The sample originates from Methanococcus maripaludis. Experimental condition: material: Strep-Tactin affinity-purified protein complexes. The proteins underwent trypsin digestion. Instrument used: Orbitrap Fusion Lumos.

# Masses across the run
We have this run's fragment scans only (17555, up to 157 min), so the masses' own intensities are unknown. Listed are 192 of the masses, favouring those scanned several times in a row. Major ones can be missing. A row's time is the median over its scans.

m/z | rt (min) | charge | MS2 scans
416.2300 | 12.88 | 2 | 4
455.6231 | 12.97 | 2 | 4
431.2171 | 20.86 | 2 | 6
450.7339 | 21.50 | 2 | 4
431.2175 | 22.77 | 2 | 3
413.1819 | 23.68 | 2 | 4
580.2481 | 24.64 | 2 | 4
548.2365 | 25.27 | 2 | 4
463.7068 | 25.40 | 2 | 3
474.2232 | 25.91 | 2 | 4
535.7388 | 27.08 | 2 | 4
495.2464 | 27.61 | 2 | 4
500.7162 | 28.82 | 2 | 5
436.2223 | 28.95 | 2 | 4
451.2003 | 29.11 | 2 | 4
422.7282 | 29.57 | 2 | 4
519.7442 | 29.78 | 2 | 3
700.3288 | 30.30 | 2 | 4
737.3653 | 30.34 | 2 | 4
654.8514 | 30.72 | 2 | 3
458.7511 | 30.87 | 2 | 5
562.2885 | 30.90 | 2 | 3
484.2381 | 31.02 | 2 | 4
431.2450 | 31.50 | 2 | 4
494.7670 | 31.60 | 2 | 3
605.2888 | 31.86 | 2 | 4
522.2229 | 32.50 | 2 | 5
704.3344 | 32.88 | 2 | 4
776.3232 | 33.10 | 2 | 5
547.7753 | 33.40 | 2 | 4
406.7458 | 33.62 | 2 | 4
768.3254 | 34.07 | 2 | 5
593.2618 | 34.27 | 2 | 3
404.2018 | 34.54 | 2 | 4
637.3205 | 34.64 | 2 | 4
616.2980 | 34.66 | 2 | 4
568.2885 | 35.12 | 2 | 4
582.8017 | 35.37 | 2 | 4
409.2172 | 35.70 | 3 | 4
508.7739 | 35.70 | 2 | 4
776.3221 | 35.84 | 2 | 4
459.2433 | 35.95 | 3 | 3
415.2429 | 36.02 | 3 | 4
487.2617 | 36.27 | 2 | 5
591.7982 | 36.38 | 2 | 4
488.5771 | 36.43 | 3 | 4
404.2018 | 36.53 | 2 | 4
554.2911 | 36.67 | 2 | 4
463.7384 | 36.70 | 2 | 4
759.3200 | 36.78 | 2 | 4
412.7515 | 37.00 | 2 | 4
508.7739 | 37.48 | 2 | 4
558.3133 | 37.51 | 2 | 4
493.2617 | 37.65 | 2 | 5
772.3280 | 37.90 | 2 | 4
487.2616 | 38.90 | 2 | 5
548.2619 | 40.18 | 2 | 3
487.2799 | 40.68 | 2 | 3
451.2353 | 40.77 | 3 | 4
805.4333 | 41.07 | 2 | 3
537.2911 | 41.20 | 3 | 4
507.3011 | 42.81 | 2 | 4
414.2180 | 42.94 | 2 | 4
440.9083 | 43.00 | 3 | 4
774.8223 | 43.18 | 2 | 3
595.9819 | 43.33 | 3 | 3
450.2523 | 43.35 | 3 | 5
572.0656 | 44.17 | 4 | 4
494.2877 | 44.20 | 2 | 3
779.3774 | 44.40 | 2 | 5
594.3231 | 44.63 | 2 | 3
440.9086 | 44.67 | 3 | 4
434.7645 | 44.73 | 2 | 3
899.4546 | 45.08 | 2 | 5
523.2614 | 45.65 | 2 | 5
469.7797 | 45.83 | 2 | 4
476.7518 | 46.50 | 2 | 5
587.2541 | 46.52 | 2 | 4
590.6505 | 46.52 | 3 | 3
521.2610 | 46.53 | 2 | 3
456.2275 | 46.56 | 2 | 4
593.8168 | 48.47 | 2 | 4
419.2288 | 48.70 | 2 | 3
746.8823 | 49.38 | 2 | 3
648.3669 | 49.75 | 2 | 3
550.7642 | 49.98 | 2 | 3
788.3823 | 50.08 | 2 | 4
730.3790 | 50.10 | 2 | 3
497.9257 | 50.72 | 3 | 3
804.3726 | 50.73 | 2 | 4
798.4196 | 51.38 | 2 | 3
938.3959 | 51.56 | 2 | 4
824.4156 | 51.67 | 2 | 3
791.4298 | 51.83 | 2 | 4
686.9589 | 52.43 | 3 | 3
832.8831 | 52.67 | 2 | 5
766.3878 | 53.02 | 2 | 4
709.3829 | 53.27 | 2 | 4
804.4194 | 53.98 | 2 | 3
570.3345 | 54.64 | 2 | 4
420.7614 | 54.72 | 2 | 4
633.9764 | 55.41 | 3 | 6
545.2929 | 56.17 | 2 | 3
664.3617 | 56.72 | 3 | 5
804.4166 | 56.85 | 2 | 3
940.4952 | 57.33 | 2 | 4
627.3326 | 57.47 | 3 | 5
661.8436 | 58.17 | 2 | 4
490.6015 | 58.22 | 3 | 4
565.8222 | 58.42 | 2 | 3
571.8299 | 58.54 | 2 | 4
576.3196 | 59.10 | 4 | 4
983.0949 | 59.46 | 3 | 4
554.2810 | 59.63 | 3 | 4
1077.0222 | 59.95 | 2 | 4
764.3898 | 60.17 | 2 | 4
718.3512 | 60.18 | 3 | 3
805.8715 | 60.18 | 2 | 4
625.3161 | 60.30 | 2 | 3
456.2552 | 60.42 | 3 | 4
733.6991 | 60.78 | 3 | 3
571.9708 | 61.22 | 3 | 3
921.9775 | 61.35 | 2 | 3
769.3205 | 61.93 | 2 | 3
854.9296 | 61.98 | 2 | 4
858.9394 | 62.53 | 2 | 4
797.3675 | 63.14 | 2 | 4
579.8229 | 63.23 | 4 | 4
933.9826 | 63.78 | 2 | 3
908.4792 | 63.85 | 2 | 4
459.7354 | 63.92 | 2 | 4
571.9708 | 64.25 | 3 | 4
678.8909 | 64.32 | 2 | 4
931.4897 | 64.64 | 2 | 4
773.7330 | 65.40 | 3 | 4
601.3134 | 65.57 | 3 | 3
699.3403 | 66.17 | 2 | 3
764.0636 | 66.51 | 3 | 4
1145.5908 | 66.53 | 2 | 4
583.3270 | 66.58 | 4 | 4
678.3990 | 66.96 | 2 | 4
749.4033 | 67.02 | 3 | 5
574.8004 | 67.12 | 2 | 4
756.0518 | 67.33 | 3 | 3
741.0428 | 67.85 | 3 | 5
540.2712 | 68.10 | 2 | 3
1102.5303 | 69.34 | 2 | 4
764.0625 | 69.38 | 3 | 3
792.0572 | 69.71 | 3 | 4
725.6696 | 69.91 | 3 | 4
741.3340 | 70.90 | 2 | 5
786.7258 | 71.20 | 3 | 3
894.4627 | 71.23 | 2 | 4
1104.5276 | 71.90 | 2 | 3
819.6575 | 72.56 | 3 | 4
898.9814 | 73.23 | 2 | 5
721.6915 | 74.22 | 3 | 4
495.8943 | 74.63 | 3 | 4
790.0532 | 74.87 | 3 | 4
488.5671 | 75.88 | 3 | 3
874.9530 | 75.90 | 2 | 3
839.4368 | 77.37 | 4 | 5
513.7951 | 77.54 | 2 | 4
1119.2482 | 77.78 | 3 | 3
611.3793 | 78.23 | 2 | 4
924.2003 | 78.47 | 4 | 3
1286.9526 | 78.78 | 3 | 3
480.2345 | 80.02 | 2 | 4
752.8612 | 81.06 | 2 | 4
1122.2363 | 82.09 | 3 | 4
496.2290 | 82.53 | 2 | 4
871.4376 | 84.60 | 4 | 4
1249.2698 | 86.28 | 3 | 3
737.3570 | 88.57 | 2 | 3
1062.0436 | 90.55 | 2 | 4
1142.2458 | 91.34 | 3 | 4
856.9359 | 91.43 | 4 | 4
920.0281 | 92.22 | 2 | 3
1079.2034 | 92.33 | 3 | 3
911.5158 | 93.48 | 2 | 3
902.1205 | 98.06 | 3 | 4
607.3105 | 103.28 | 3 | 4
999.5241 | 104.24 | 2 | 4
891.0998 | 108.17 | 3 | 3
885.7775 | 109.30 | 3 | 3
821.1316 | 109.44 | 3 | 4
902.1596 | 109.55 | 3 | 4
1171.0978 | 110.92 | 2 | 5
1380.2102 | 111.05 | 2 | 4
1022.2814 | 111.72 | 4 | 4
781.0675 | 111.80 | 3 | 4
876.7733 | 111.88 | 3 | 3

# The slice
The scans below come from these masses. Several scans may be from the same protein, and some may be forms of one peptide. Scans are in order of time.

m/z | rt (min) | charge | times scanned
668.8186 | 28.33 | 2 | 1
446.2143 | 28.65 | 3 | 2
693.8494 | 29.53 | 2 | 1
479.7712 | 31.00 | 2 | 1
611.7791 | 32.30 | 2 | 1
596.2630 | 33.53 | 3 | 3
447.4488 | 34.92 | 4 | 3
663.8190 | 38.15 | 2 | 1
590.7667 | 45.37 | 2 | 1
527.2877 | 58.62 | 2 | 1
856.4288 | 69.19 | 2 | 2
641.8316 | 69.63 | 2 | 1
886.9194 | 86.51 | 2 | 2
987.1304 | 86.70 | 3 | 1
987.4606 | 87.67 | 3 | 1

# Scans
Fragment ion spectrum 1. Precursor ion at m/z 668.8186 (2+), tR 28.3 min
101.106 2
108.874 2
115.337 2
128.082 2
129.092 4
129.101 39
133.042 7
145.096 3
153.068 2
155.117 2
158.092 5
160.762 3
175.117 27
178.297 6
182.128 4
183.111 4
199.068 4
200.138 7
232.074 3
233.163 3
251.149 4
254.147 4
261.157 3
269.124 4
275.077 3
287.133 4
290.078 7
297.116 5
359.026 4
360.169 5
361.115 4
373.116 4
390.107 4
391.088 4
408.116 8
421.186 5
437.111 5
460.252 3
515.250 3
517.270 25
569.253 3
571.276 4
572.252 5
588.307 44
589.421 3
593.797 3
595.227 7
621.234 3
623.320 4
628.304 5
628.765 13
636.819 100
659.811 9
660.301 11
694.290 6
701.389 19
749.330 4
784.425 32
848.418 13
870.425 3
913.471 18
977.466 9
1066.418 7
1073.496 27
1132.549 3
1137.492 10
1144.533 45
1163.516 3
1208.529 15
Top candidate: KAC[Carbamidomethyl]EM[Oxidation]IAGGVER (firm)
Source protein: H(2)/formate:CoB-CoM heterodisulfide,ferredoxin reductase subunit A (hdrA, Q6LWL2)
Interpreted peaks: a(1) (101.106) | immonium C(cam) (133.042) | y(1)-NH3 (158.092) | y(1) (175.117) | b(2)-H2O (182.128) | b(2)-NH3 (183.111) | b(2) (200.138) | int. AC[Carbamidomethyl] (232.074) | y(2)-NH3 (287.133) | int. C[Carbamidomethyl]E (290.078) | b(3) (360.169) | int. AC[Carbamidomethyl]E (361.115) | int. C[Carbamidomethyl]EM[Oxidation] (437.111) | y(4) (460.252) | y(5) (517.270) | y(10)²⁺ (569.253) | y(6)-NH3 (571.276) | y(6) (588.307) | p-CH4SO²⁺ (636.819) | p-H2O²⁺ (659.811) | p-NH3²⁺ (660.301) | y(7) (701.389) | b(6) (749.330) | y(8)-CH4SO (784.425) | y(8) (848.418) | y(9)-CH4SO (913.471) | y(9) (977.466) | y(10)-CH4SO (1073.496) | y(10) (1137.492) | y(11)-CH4SO (1144.533) | y(11) (1208.529)

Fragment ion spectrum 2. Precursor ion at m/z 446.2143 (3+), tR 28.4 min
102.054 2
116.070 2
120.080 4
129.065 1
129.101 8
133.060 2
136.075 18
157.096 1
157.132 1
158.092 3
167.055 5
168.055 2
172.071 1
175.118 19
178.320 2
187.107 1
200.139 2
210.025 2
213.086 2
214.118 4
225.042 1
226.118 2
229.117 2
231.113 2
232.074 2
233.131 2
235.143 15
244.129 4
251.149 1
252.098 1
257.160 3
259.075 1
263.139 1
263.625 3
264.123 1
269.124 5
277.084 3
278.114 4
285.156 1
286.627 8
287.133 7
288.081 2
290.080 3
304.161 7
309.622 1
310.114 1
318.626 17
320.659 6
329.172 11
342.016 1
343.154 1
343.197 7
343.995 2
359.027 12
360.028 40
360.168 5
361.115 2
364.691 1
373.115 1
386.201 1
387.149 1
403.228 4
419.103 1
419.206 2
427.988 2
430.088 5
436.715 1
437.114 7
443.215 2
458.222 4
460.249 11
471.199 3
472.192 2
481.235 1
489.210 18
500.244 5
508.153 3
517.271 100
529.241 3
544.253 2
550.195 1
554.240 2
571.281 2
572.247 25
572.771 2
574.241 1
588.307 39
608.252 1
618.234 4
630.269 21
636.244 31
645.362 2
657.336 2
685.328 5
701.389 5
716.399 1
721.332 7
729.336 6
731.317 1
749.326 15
Same neutral mass as scan 1, at another charge and at about the same time. The peaks in common include scan 1's b(2), b(3), b(6), y(1), y(4), y(5), y(6) and y(7).
Top candidate: KAC[Carbamidomethyl]EM[Oxidation]IAGGVER (firm)
Source protein: H(2)/formate:CoB-CoM heterodisulfide,ferredoxin reductase subunit A (hdrA, Q6LWL2)
Interpreted peaks: immonium E (102.054) | int. AG (129.065) | int. GV-CO (129.101) | int. GV (157.096) | y(1)-NH3 (158.092) | y(1) (175.118) | b(2) (200.139) | int. GGV (214.118) | int. VE (229.117) | int. AC[Carbamidomethyl] (232.074) | int. EM[Oxidation]-H2O (259.075) | int. EM[Oxidation] (277.084) | int. AGGV (285.156) | y(2)-NH3 (287.133) | int. C[Carbamidomethyl]E (290.080) | y(2) (304.161) | b(5)-H2O²⁺ (309.622) | b(5)-NH3²⁺ (310.114) | b(5)²⁺ (318.626) | b(3) (360.168) | int. AC[Carbamidomethyl]E (361.115) | y(3)-NH3 (386.201) | y(3) (403.228) | int. C[Carbamidomethyl]EM[Oxidation]-H2O (419.103) | int. C[Carbamidomethyl]EM[Oxidation] (437.114) | y(4) (460.249) | b(4)-H2O (471.199) | b(4) (489.210) | y(5)-NH3 (500.244) | int. AC[Carbamidomethyl]EM[Oxidation] (508.153) | y(5) (517.271) | int. C[Carbamidomethyl]EM[Oxidation]I (550.195) | y(6)-NH3 (571.281) | b(5)-CH4SO (572.247) | y(6) (588.307) | a(5) (608.252) | b(5)-H2O (618.234) | b(5) (636.244) | b(6)-CH4SO (685.328) | y(7) (701.389) | a(6) (721.332) | b(6)-H2O (731.317) | b(6) (749.326)

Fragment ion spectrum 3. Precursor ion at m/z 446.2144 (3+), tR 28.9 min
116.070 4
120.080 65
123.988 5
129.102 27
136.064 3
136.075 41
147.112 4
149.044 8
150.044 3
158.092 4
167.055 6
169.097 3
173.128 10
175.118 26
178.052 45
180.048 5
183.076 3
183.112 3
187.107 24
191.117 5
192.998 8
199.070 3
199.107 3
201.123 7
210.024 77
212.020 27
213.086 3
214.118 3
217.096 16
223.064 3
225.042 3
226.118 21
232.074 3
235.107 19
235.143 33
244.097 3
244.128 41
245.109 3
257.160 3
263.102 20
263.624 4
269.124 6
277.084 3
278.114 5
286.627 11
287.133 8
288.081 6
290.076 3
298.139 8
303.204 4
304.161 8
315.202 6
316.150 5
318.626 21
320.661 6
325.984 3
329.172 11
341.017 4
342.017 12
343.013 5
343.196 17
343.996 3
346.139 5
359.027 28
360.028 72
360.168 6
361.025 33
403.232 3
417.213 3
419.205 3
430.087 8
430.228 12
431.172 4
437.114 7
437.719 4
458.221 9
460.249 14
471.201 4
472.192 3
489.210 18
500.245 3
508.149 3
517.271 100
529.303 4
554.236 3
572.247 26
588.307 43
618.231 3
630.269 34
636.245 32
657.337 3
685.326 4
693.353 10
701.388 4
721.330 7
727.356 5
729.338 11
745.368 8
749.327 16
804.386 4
The same precursor as scan 2. Shared peaks include scan 2's b(6), y(1), y(2), y(3), y(4), y(5), y(6) and y(7).
Top candidate: KAC[Carbamidomethyl]EM[Oxidation]IAGGVER (firm)
Source protein: H(2)/formate:CoB-CoM heterodisulfide,ferredoxin reductase subunit A (hdrA, Q6LWL2)
Interpreted peaks: y(1)-NH3 (158.092) | y(1) (175.118) | b(2)-NH3 (183.112) | int. GGV (214.118) | b(4)²⁺ (245.109) | y(2)-NH3 (287.133) | y(2) (304.161) | b(5)²⁺ (318.626) | b(3) (360.168) | y(3) (403.232) | int. C[Carbamidomethyl]EM[Oxidation] (437.114) | y(4) (460.249) | b(4)-H2O (471.201) | b(4) (489.210) | y(5)-NH3 (500.245) | int. AC[Carbamidomethyl]EM[Oxidation] (508.149) | y(5) (517.271) | b(5)-CH4SO (572.247) | y(6) (588.307) | b(5)-H2O (618.231) | b(5) (636.245) | b(6)-CH4SO (685.326) | y(7) (701.388) | a(6) (721.330) | b(6) (749.327)

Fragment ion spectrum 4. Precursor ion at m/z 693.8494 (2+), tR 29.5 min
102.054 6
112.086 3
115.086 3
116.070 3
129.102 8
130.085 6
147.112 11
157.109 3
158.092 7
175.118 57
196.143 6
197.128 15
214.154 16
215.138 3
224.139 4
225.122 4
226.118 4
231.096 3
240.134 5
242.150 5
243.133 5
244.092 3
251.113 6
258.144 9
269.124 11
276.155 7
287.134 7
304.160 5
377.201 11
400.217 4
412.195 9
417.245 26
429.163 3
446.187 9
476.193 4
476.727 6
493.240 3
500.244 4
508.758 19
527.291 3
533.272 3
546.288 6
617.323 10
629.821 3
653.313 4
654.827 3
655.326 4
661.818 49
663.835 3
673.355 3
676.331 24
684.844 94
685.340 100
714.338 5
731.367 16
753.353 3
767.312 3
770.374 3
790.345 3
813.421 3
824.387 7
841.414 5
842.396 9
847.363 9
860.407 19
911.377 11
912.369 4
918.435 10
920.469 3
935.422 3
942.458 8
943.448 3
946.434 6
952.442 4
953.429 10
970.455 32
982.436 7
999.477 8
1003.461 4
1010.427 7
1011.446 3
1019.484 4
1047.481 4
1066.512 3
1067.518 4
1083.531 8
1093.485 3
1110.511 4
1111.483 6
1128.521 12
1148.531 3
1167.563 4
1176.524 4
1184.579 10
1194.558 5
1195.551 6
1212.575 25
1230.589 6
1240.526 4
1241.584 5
Top candidate: QLERENAELER (firm)
Interpreted peaks: immonium E (102.054) | immonium R-NH3 (112.086) | y(1)-H2O (157.109) | y(1)-NH3 (158.092) | y(1) (175.118) | a(2) (214.154) | int. LE-CO (215.138) | b(2)-H2O (224.139) | b(2)-NH3 (225.122) | b(2) (242.150) | int. LE (243.133) | int. EN (244.092) | y(2)-NH3 (287.134) | y(2) (304.160) | y(3)-NH3 (400.217) | y(3) (417.245) | b(8)-H2O²⁺ (476.727) | y(8)-NH3²⁺ (500.244) | y(8)²⁺ (508.758) | b(4) (527.291) | b(9)-H2O²⁺ (533.272) | y(4) (546.288) | y(5) (617.323) | y(10)²⁺ (629.821) | p-H2O²⁺ (684.844) | p-NH3²⁺ (685.340) | y(6)-NH3 (714.338) | y(6) (731.367) | b(6)-NH3 (753.353) | b(6) (770.374) | a(7) (813.421) | b(7)-NH3 (824.387) | b(7) (841.414) | y(7)-H2O (842.396) | y(7) (860.407) | a(8) (942.458) | b(8)-H2O (952.442) | b(8)-NH3 (953.429) | b(8) (970.455) | y(8)-NH3 (999.477) | b(9)-NH3 (1066.512) | b(9)-NH3 13C (1067.518) | b(9) (1083.531) | y(9)-NH3 (1128.521) | a(10) (1184.579) | b(10)-NH3 (1195.551) | b(10) (1212.575)

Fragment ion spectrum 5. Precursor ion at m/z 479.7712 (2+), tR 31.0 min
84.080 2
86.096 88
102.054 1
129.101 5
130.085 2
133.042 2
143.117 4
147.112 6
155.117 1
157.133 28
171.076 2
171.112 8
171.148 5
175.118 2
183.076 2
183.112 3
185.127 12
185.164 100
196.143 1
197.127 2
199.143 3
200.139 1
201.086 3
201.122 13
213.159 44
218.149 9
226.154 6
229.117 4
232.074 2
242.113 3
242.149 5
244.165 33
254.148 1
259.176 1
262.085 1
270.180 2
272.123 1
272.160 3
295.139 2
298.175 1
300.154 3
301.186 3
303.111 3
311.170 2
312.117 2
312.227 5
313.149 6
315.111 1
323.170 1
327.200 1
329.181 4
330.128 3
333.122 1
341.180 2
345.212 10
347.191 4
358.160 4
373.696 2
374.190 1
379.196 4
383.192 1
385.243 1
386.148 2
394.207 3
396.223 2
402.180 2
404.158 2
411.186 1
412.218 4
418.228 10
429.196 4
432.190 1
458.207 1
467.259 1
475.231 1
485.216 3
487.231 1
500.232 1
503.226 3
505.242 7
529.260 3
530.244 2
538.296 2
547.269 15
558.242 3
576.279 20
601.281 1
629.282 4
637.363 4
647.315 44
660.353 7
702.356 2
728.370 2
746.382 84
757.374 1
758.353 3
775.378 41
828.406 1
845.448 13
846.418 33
Top candidate: IVVAAC[Carbamidomethyl]TPK (firm)
Source protein: H(2)/formate:CoB-CoM heterodisulfide,ferredoxin reductase subunit A (hdrA, Q6LWL2)
Interpreted peaks: immonium K-NH3 (84.080) | immonium L/I (86.096) | y(1)-H2O (129.101) | y(1)-NH3 (130.085) | immonium C(cam) (133.042) | int. VA-CO (143.117) | y(1) (147.112) | int. VA (171.112) | int. VV-CO (171.148) | a(2) (185.164) | int. VV (199.143) | b(2) (213.159) | y(2)-H2O (226.154) | int. AC[Carbamidomethyl] (232.074) | int. VAA (242.149) | y(2) (244.165) | int. C[Carbamidomethyl]T (262.085) | int. VVA (270.180) | int. AAC[Carbamidomethyl] (303.111) | b(3) (312.227) | int. AC[Carbamidomethyl]T-H2O (315.111) | y(3)-H2O (327.200) | int. AC[Carbamidomethyl]T (333.122) | y(3) (345.212) | y(7)²⁺ (373.696) | int. VAAC[Carbamidomethyl] (402.180) | int. AAC[Carbamidomethyl]T (404.158) | y(4)-H2O (487.231) | y(4) (505.242) | y(5) (576.279) | y(6) (647.315) | y(7)-H2O (728.370) | y(7) (746.382) | y(8) (845.448)

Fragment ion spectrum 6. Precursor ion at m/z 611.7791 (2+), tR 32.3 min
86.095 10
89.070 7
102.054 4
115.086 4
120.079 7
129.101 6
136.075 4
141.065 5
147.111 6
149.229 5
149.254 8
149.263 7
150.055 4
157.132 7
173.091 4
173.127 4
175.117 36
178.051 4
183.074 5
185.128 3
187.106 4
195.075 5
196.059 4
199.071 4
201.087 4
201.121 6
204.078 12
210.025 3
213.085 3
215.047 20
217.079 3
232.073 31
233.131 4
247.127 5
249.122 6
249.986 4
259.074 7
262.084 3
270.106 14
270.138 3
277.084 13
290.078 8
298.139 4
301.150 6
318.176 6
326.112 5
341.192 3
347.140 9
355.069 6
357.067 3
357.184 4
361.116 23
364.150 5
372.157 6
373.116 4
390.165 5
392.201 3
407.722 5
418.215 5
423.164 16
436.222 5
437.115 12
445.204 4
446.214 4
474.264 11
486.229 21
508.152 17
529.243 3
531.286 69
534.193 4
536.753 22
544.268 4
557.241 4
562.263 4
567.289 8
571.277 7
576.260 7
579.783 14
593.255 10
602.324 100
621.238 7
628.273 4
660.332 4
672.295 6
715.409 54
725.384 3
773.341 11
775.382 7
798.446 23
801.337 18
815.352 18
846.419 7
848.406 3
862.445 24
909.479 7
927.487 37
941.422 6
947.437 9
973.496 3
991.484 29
Top candidate: AC[Carbamidomethyl]EM[Oxidation]IAGGVE[Methyl]R (good)
Source protein: H(2)/formate:CoB-CoM heterodisulfide,ferredoxin reductase subunit A (hdrA, Q6LWL2)
Interpreted peaks: immonium L/I (86.095) | immonium E (102.054) | int. IA-CO (157.132) | y(1) (175.117) | int. IA (185.128) | a(2) (204.078) | b(2) (232.073) | int. EM[Oxidation]-H2O (259.074) | int. C[Carbamidomethyl]E-CO (262.084) | int. EM[Oxidation] (277.084) | int. C[Carbamidomethyl]E (290.078) | y(2)-NH3 (301.150) | y(2) (318.176) | b(3) (361.116) | int. EM[Oxidation]I-H2O (372.157) | int. EM[Oxidation]I (390.165) | int. C[Carbamidomethyl]EM[Oxidation] (437.115) | y(4) (474.264) | b(4) (508.152) | y(5) (531.286) | y(10)²⁺ (576.260) | p-CH4SO²⁺ (579.783) | y(6) (602.324) | b(5) (621.238) | b(6)-CH4SO (628.273) | y(7) (715.409) | y(8)-CH4SO (798.446) | y(8) (862.445) | y(9)-CH4SO (927.487) | y(9) (991.484)

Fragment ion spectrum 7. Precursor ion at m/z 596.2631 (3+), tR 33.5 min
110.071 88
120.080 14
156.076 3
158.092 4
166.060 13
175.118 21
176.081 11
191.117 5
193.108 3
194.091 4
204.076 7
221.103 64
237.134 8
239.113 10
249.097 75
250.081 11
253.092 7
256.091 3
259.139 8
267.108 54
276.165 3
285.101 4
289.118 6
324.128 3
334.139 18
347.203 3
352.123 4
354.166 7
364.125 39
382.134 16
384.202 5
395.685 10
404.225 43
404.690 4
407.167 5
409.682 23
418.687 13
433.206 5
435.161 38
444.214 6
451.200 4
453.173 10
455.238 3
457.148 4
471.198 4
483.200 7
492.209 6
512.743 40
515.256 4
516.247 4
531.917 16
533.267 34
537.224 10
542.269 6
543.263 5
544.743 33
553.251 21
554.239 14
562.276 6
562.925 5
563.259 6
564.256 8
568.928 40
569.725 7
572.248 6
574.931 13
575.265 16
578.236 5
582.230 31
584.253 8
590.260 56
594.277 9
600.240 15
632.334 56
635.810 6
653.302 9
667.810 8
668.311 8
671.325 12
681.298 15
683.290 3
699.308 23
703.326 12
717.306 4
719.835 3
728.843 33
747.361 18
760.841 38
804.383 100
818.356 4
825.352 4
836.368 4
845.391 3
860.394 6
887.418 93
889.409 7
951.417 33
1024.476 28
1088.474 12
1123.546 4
Top candidate: EHDAFVHM[Oxidation]GDVEGATR (firm)
Source protein: H(2)/formate:CoB-CoM heterodisulfide,ferredoxin reductase subunit A (hdrA, Q6LWL2)
Interpreted peaks: immonium H (110.071) | immonium F (120.080) | y(1)-NH3 (158.092) | y(1) (175.118) | int. VH (237.134) | a(2) (239.113) | b(2)-H2O (249.097) | int. HD (253.092) | y(2)-NH3 (259.139) | b(2) (267.108) | y(2) (276.165) | int. HM[Oxidation] (285.101) | int. HDA (324.128) | int. DAF (334.139) | y(3) (347.203) | b(3)-H2O (364.125) | b(3) (382.134) | int. FVH (384.202) | y(4) (404.225) | b(7)-H2O²⁺ (409.682) | b(7)²⁺ (418.687) | int. DAFV (433.206) | b(4)-H2O (435.161) | b(4) (453.173) | int. AFVH (455.238) | int. HM[Oxidation]GD (457.148) | int. HDAF (471.198) | b(8)-H2O²⁺ (483.200) | b(8)²⁺ (492.209) | y(10)-CH4SO²⁺ (512.743) | y(5)-H2O (515.256) | y(5) (533.267) | y(10)²⁺ (544.743) | y(15)³⁺ (553.251) | y(11)-CH4SO²⁺ (562.276) | a(5) (572.248) | p-CH4SO³⁺ (574.931) | p-CH4SO³⁺ 13C (575.265) | b(5)-H2O (582.230) | p-H2O³⁺ (590.260) | y(11)²⁺ (594.277) | b(5) (600.240) | y(6) (632.334) | y(12)-CH4SO²⁺ (635.810) | y(12)²⁺ (667.810) | y(12)²⁺ 13C (668.311) | y(13)-CH4SO²⁺ (671.325) | b(6)-H2O (681.298) | b(6) (699.308) | y(13)²⁺ (703.326) | y(14)-CH4SO²⁺ (728.843) | y(7) (747.361) | y(14)²⁺ (760.841) | y(8) (804.383) | b(7)-H2O (818.356) | b(7) (836.368) | y(9)-CH4SO (887.418) | y(9) (951.417) | y(10)-CH4SO (1024.476) | y(10) (1088.474) | y(11)-CH4SO (1123.546)

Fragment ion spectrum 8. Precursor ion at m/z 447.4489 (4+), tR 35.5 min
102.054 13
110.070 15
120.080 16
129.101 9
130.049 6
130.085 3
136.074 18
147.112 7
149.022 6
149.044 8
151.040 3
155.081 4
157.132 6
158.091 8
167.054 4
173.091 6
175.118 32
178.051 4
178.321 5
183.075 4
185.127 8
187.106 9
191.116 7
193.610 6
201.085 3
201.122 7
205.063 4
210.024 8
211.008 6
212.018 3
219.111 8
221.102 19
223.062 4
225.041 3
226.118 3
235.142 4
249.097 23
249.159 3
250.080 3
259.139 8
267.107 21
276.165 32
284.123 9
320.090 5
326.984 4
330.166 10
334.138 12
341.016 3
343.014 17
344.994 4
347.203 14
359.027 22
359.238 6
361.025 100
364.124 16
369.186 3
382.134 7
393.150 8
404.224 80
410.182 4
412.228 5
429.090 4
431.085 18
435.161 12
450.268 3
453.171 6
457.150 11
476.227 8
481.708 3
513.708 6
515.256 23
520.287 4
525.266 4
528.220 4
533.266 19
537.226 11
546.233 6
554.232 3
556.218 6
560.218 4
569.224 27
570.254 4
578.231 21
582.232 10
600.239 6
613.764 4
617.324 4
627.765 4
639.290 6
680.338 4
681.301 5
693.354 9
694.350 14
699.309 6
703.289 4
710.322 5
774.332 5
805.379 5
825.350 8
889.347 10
Same neutral mass as scan 7, in a different charge state, but 2 min later. Shared peaks include that scan's b(4), b(5), b(6), y(1), y(2), y(3), y(4) and y(5).
Top candidate: EHDAFVHM[Oxidation]GDVEGATR (firm)
Source protein: H(2)/formate:CoB-CoM heterodisulfide,ferredoxin reductase subunit A (hdrA, Q6LWL2)
Interpreted peaks: a(1) (102.054) | immonium H (110.070) | immonium F (120.080) | int. AT-H2O (155.081) | y(1)-NH3 (158.091) | int. AT (173.091) | y(1) (175.118) | int. AF-CO (191.116) | y(4)-H2O²⁺ (193.610) | int. M[Oxidation]G (205.063) | int. AF (219.111) | b(2)-H2O (249.097) | y(2)-NH3 (259.139) | b(2) (267.107) | y(2) (276.165) | int. M[Oxidation]GD (320.090) | int. DAF (334.138) | y(3) (347.203) | b(3)-H2O (364.124) | b(3) (382.134) | y(4) (404.224) | b(4)-H2O (435.161) | b(4) (453.171) | int. HM[Oxidation]GD (457.150) | y(5)-H2O (515.256) | y(5) (533.266) | b(10)-H2O²⁺ (569.224) | b(10)²⁺ (578.231) | b(5)-H2O (582.232) | b(5) (600.239) | b(11)²⁺ (627.765) | b(6)-H2O (681.301) | b(6) (699.309)

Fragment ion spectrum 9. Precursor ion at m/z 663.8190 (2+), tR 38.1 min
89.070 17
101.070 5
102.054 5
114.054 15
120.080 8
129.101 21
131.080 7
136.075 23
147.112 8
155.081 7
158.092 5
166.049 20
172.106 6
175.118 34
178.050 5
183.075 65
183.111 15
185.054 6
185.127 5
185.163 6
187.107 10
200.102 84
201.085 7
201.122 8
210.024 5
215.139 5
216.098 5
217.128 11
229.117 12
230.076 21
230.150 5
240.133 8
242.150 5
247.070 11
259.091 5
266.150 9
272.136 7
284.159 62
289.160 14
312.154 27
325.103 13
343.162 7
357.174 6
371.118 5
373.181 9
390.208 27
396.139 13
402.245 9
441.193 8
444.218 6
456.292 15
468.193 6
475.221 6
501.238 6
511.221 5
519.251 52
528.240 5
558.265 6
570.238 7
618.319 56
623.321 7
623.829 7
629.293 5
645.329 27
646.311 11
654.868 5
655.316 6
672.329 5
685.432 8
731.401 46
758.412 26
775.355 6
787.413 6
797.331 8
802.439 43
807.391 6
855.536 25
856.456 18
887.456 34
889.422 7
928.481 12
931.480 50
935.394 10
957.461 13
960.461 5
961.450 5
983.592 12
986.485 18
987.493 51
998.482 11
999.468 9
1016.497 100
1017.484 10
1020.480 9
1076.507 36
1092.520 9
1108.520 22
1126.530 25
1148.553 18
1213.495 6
Top candidate: unknown

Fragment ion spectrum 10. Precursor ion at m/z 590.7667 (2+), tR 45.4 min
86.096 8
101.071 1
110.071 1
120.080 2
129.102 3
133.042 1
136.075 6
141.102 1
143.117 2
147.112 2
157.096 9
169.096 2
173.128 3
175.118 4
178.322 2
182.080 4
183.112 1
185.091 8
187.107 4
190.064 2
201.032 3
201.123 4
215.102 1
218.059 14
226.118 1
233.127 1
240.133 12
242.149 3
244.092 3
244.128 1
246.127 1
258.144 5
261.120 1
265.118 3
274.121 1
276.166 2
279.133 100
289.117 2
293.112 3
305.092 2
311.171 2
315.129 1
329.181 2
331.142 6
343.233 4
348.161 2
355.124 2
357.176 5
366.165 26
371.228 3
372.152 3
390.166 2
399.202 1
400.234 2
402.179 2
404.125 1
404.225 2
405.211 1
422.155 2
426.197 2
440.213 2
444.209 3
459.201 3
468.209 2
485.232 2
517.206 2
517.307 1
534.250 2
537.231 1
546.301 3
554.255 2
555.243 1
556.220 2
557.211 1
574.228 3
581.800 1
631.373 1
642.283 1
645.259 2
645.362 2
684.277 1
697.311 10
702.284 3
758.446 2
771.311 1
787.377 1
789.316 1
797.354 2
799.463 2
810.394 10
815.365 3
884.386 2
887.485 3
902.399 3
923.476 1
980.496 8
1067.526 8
Top candidate: GC[Carbamidomethyl]LQDAGISPY (firm)
Source protein: H(2)/formate:CoB-CoM heterodisulfide,ferredoxin reductase subunit A (hdrA, Q6LWL2)
Interpreted peaks: immonium L/I (86.096) | immonium Q (101.071) | immonium C(cam) (133.042) | immonium Y (136.075) | int. SP-CO (157.096) | int. IS-CO (173.128) | y(1) (182.080) | int. IS-H2O (183.112) | int. SP (185.091) | a(2) (190.064) | int. IS (201.123) | b(2) (218.059) | int. GIS-H2O (240.133) | int. LQ (242.149) | int. QD (244.092) | int. C[Carbamidomethyl]L-CO (246.127) | int. GIS (258.144) | y(2)-H2O (261.120) | int. C[Carbamidomethyl]L (274.121) | y(2) (279.133) | int. QDA (315.129) | int. AGIS (329.181) | b(3) (331.142) | int. LQD (357.176) | y(3) (366.165) | int. QDAG (372.152) | int. C[Carbamidomethyl]LQ (402.179) | b(4) (459.201) | int. C[Carbamidomethyl]LQD (517.206) | b(5)-H2O (556.220) | b(5) (574.228) | b(6) (645.259) | b(7)-H2O (684.277) | b(7) (702.284) | a(8) (787.377) | b(8)-H2O (797.354) | b(8) (815.365) | b(9)-H2O (884.386) | b(9) (902.399)

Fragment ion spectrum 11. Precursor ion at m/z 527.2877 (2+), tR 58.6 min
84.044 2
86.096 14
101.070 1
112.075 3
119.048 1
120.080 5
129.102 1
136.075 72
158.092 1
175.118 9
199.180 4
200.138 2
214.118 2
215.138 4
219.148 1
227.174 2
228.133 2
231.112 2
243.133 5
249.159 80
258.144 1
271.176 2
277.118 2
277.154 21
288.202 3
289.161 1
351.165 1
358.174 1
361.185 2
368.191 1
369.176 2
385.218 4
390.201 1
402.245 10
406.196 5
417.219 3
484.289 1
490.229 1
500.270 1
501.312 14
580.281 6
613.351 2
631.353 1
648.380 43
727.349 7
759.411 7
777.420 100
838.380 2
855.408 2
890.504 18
Top candidate: YLEFVNIR (firm)
Source protein: H(2)/formate:CoB-CoM heterodisulfide,ferredoxin reductase subunit A (hdrA, Q6LWL2)
Interpreted peaks: immonium E-H2O (84.044) | immonium L/I (86.096) | immonium F (120.080) | immonium Y (136.075) | y(1)-NH3 (158.092) | y(1) (175.118) | int. NI-CO (200.138) | int. VN (214.118) | int. LE-CO (215.138) | int. NI (228.133) | int. LE (243.133) | a(2) (249.159) | y(2)-NH3 (271.176) | int. EF (277.118) | b(2) (277.154) | y(2) (288.202) | int. FVN (361.185) | y(3)-NH3 (385.218) | int. LEF (390.201) | y(3) (402.245) | b(3) (406.196) | y(4)-NH3 (484.289) | int. EFVN (490.229) | y(4) (501.312) | y(5)-NH3 (631.353) | y(5) (648.380) | y(6)-H2O (759.411) | y(6) (777.420) | y(7) (890.504)

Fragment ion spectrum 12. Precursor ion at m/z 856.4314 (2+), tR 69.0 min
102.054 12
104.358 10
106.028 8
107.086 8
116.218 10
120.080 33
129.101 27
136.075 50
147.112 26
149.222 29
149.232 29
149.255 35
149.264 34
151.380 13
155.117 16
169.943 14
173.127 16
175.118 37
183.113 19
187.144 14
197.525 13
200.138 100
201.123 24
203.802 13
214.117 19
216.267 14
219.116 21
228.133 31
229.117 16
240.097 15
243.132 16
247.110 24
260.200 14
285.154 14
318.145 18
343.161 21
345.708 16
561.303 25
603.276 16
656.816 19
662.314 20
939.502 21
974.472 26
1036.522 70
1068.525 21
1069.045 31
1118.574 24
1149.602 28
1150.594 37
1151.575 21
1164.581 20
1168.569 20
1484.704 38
Top candidate: unassigned

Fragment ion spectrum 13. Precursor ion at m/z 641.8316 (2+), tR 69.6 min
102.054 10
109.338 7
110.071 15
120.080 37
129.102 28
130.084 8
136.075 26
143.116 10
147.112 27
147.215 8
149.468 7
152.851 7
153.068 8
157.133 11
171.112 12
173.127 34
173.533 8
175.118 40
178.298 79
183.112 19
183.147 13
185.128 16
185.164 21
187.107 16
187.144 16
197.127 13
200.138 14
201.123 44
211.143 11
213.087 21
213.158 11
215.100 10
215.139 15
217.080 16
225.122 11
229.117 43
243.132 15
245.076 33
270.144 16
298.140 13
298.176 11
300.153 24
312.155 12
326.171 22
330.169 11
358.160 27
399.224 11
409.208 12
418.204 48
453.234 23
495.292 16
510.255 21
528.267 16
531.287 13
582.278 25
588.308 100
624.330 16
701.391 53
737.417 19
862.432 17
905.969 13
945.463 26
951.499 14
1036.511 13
Top candidate: [Gln->pyro-Glu]-QILDELGIGGER (firm)
Source protein: F420-non-reducing hydrogenase vhu iron-sulfur subunit D (vhuD, Q6LWL3)
Interpreted peaks: immonium E (102.054) | y(1) (175.118) | a(2) (197.127) | b(2) (225.122) | int. ELG (300.153) | int. LDE (358.160) | y(4) (418.204) | b(4) (453.234) | y(5) (531.287) | b(5) (582.278) | y(6) (588.308) | y(7) (701.391) | y(9) (945.463)

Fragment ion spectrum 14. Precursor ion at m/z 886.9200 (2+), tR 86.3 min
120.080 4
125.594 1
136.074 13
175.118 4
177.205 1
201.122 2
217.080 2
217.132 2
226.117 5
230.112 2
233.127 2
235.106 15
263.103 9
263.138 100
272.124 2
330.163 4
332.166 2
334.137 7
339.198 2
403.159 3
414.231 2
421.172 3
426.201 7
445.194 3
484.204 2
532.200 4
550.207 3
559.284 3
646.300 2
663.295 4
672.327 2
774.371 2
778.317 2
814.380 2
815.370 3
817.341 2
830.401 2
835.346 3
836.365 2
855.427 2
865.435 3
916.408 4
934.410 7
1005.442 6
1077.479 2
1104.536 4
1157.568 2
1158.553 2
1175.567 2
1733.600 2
Top candidate: DFASELDGVAVAATYPF (firm)
Source protein: H(2)/formate:CoB-CoM heterodisulfide,ferredoxin reductase subunit A (hdrA, Q6LWL2)
Interpreted peaks: immonium F (120.080) | immonium Y (136.074) | int. SE (217.080) | a(2) (235.106) | b(2) (263.103) | y(2) (263.138) | int. DGV (272.124) | int. SEL (330.163) | b(3) (334.137) | b(4)-H2O (403.159) | b(4) (421.172) | y(3) (426.201) | int. SELD (445.194) | b(5)-H2O (532.200) | b(5) (550.207) | b(6) (663.295) | b(7) (778.317) | b(8)-H2O (817.341) | b(8) (835.346) | b(9)-H2O (916.408) | b(9) (934.410) | b(10) (1005.442) | b(11) (1104.536) | b(12)-H2O (1157.568) | b(12) (1175.567)

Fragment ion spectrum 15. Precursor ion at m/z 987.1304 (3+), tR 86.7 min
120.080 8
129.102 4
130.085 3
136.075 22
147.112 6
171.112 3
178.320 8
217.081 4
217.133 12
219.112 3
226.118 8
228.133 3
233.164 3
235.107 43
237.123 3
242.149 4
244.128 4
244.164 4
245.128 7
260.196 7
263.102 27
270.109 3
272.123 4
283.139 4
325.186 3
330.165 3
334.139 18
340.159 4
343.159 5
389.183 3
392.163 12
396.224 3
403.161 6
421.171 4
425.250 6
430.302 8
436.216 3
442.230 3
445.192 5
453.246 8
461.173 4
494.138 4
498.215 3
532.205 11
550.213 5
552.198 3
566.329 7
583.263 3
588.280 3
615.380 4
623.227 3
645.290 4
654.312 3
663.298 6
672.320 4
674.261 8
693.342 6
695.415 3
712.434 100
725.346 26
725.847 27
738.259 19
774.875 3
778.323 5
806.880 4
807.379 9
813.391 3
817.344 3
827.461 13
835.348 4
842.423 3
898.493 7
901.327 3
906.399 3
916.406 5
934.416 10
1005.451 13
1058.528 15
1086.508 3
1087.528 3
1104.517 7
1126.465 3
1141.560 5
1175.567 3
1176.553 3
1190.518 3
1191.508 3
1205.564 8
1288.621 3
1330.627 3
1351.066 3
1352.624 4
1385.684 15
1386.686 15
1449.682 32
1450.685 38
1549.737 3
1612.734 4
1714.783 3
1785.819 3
Against scan 14, the neutral mass is about 1186.54 Da heavier. Recurring here: that scan's b(5), b(6), b(7), b(8), b(9), b(10), b(11) and b(12). Moved by the same mass: scan 14's y(2) to 1449.682 (y(13) here), y(3) to 1612.734 (y(14) here).
Top candidate: DFASELDGVAVAATYPFM[Oxidation]C[Carbamidomethyl]ADPGQGLIK (firm)
Source protein: H(2)/formate:CoB-CoM heterodisulfide,ferredoxin reductase subunit A (hdrA, Q6LWL2)
Interpreted peaks: immonium F (120.080) | y(1)-H2O (129.102) | y(1)-NH3 (130.085) | immonium Y (136.075) | y(1) (147.112) | int. VA (171.112) | int. SE (217.081) | int. PF-CO (217.133) | int. FA (219.112) | int. AAT-H2O (226.118) | int. GVA (228.133) | a(2) (235.107) | int. AVA (242.149) | int. AAT (244.128) | int. PF (245.128) | y(2) (260.196) | b(2) (263.102) | int. DPG (270.109) | int. DGV (272.123) | int. PGQ (283.139) | int. SEL (330.165) | b(3) (334.139) | int. PGQG (340.159) | int. DGVA (343.159) | int. PFM[Oxidation] (392.163) | b(4)-H2O (403.161) | b(4) (421.171) | y(4) (430.302) | int. SELD (445.192) | int. PGQGL (453.246) | int. M[Oxidation]C[Carbamidomethyl]AD (494.138) | b(5)-H2O (532.205) | b(5) (550.213) | int. PGQGLI (566.329) | y(6) (615.380) | int. PFM[Oxidation]C[Carbamidomethyl]A (623.227) | b(6)-H2O (645.290) | b(6) (663.298) | y(13)-CH4SO²⁺ (693.342) | y(7) (712.434) | y(13)²⁺ (725.346) | y(13)²⁺ 13C (725.847) | int. PFM[Oxidation]C[Carbamidomethyl]AD (738.259) | y(14)-CH4SO²⁺ (774.875) | b(7) (778.323) | y(14)²⁺ (806.880) | y(8) (827.461) | b(8) (835.348) | y(9) (898.493) | b(9)-H2O (916.406) | b(9) (934.416) | b(10) (1005.451) | y(10) (1058.528) | b(11)-H2O (1086.508) | b(11) (1104.517) | y(11)-CH4SO (1141.560) | b(12) (1175.567) | y(11) (1205.564) | y(12) (1352.624) | y(13)-CH4SO (1385.684) | y(13)-CH4SO 13C (1386.686) | y(13) (1449.682) | y(13) 13C (1450.685) | y(14) (1612.734)

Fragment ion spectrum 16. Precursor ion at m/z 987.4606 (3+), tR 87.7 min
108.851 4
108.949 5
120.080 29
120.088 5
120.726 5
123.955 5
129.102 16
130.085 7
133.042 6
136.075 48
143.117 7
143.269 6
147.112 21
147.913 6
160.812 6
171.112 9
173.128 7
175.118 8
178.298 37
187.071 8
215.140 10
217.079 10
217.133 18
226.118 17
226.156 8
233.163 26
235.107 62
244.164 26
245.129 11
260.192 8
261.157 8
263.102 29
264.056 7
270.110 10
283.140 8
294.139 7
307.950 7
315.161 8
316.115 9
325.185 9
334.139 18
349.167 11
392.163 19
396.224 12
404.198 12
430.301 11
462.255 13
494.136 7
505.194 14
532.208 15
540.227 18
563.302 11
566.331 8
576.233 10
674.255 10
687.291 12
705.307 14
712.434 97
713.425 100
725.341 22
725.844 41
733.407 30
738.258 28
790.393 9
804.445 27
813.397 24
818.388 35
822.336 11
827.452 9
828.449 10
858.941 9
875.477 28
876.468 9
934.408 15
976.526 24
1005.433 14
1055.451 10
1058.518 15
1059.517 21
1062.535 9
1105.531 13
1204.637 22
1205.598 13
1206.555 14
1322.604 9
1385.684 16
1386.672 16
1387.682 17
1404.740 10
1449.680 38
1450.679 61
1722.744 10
Top candidate: DFASELDGVAVAATYPFM[Oxidation]C[Carbamidomethyl]ADPGQGLIK at M+1 (good)
Source protein: H(2)/formate:CoB-CoM heterodisulfide,ferredoxin reductase subunit A (hdrA, Q6LWL2)
Interpreted peaks: immonium F (120.080) | y(1)-H2O (129.102) | y(1)-NH3 (130.085) | immonium C(cam) (133.042) | immonium Y (136.075) | y(1) (147.112) | a(2) (235.107) | y(2) (260.192) | b(2) (263.102) | int. PGQ (283.140) | b(3) (334.139) | int. PFM[Oxidation] (392.163) | y(4) (430.301) | int. M[Oxidation]C[Carbamidomethyl]AD (494.136) | b(5)-H2O (532.208) | int. PGQGLI (566.331) | y(7) (712.434) | y(13)²⁺ (725.341) | y(13)²⁺ 13C (725.844) | int. PFM[Oxidation]C[Carbamidomethyl]AD (738.258) | y(8) (827.452) | y(8) 13C (828.449) | b(9) (934.408) | b(10) (1005.433) | y(10) (1058.518) | y(10) 13C (1059.517) | y(23)²⁺ (1205.598) | y(13)-CH4SO (1385.684) | y(13) (1449.680) | y(13) 13C (1450.679)

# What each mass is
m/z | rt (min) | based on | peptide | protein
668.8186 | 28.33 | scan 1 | KAC[Carbamidomethyl]EM[Oxidation]IAGGVER | hdrA
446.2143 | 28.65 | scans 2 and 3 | KAC[Carbamidomethyl]EM[Oxidation]IAGGVER | hdrA
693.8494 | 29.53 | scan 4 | QLERENAELER | -
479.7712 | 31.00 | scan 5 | IVVAAC[Carbamidomethyl]TPK | hdrA
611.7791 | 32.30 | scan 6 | AC[Carbamidomethyl]EM[Oxidation]IAGGVE[Methyl]R | hdrA
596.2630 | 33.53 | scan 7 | EHDAFVHM[Oxidation]GDVEGATR | hdrA
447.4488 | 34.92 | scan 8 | EHDAFVHM[Oxidation]GDVEGATR | hdrA
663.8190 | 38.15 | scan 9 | unassigned | -
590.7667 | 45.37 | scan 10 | GC[Carbamidomethyl]LQDAGISPY | hdrA
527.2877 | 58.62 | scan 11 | YLEFVNIR | hdrA
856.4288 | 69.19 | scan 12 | unassigned | -
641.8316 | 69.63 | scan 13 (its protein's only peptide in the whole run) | [Gln->pyro-Glu]-QILDELGIGGER | vhuD (rests on one peptide)
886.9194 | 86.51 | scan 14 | DFASELDGVAVAATYPF | hdrA
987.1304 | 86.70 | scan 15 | DFASELDGVAVAATYPFM[Oxidation]C[Carbamidomethyl]ADPGQGLIK | hdrA
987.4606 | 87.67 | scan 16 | DFASELDGVAVAATYPFM[Oxidation]C[Carbamidomethyl]ADPGQGLIK at M+1 | hdrA

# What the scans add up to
- Scans 1, 2, 3, 5, 6, 7, 8, 10, 11, 14, 15 and 16: 8 peptides of H(2)/formate:CoB-CoM heterodisulfide,ferredoxin reductase subunit A (hdrA, Q6LWL2). These scans cover residues 28-55, 66-74 and 82-128 of its 658 residues.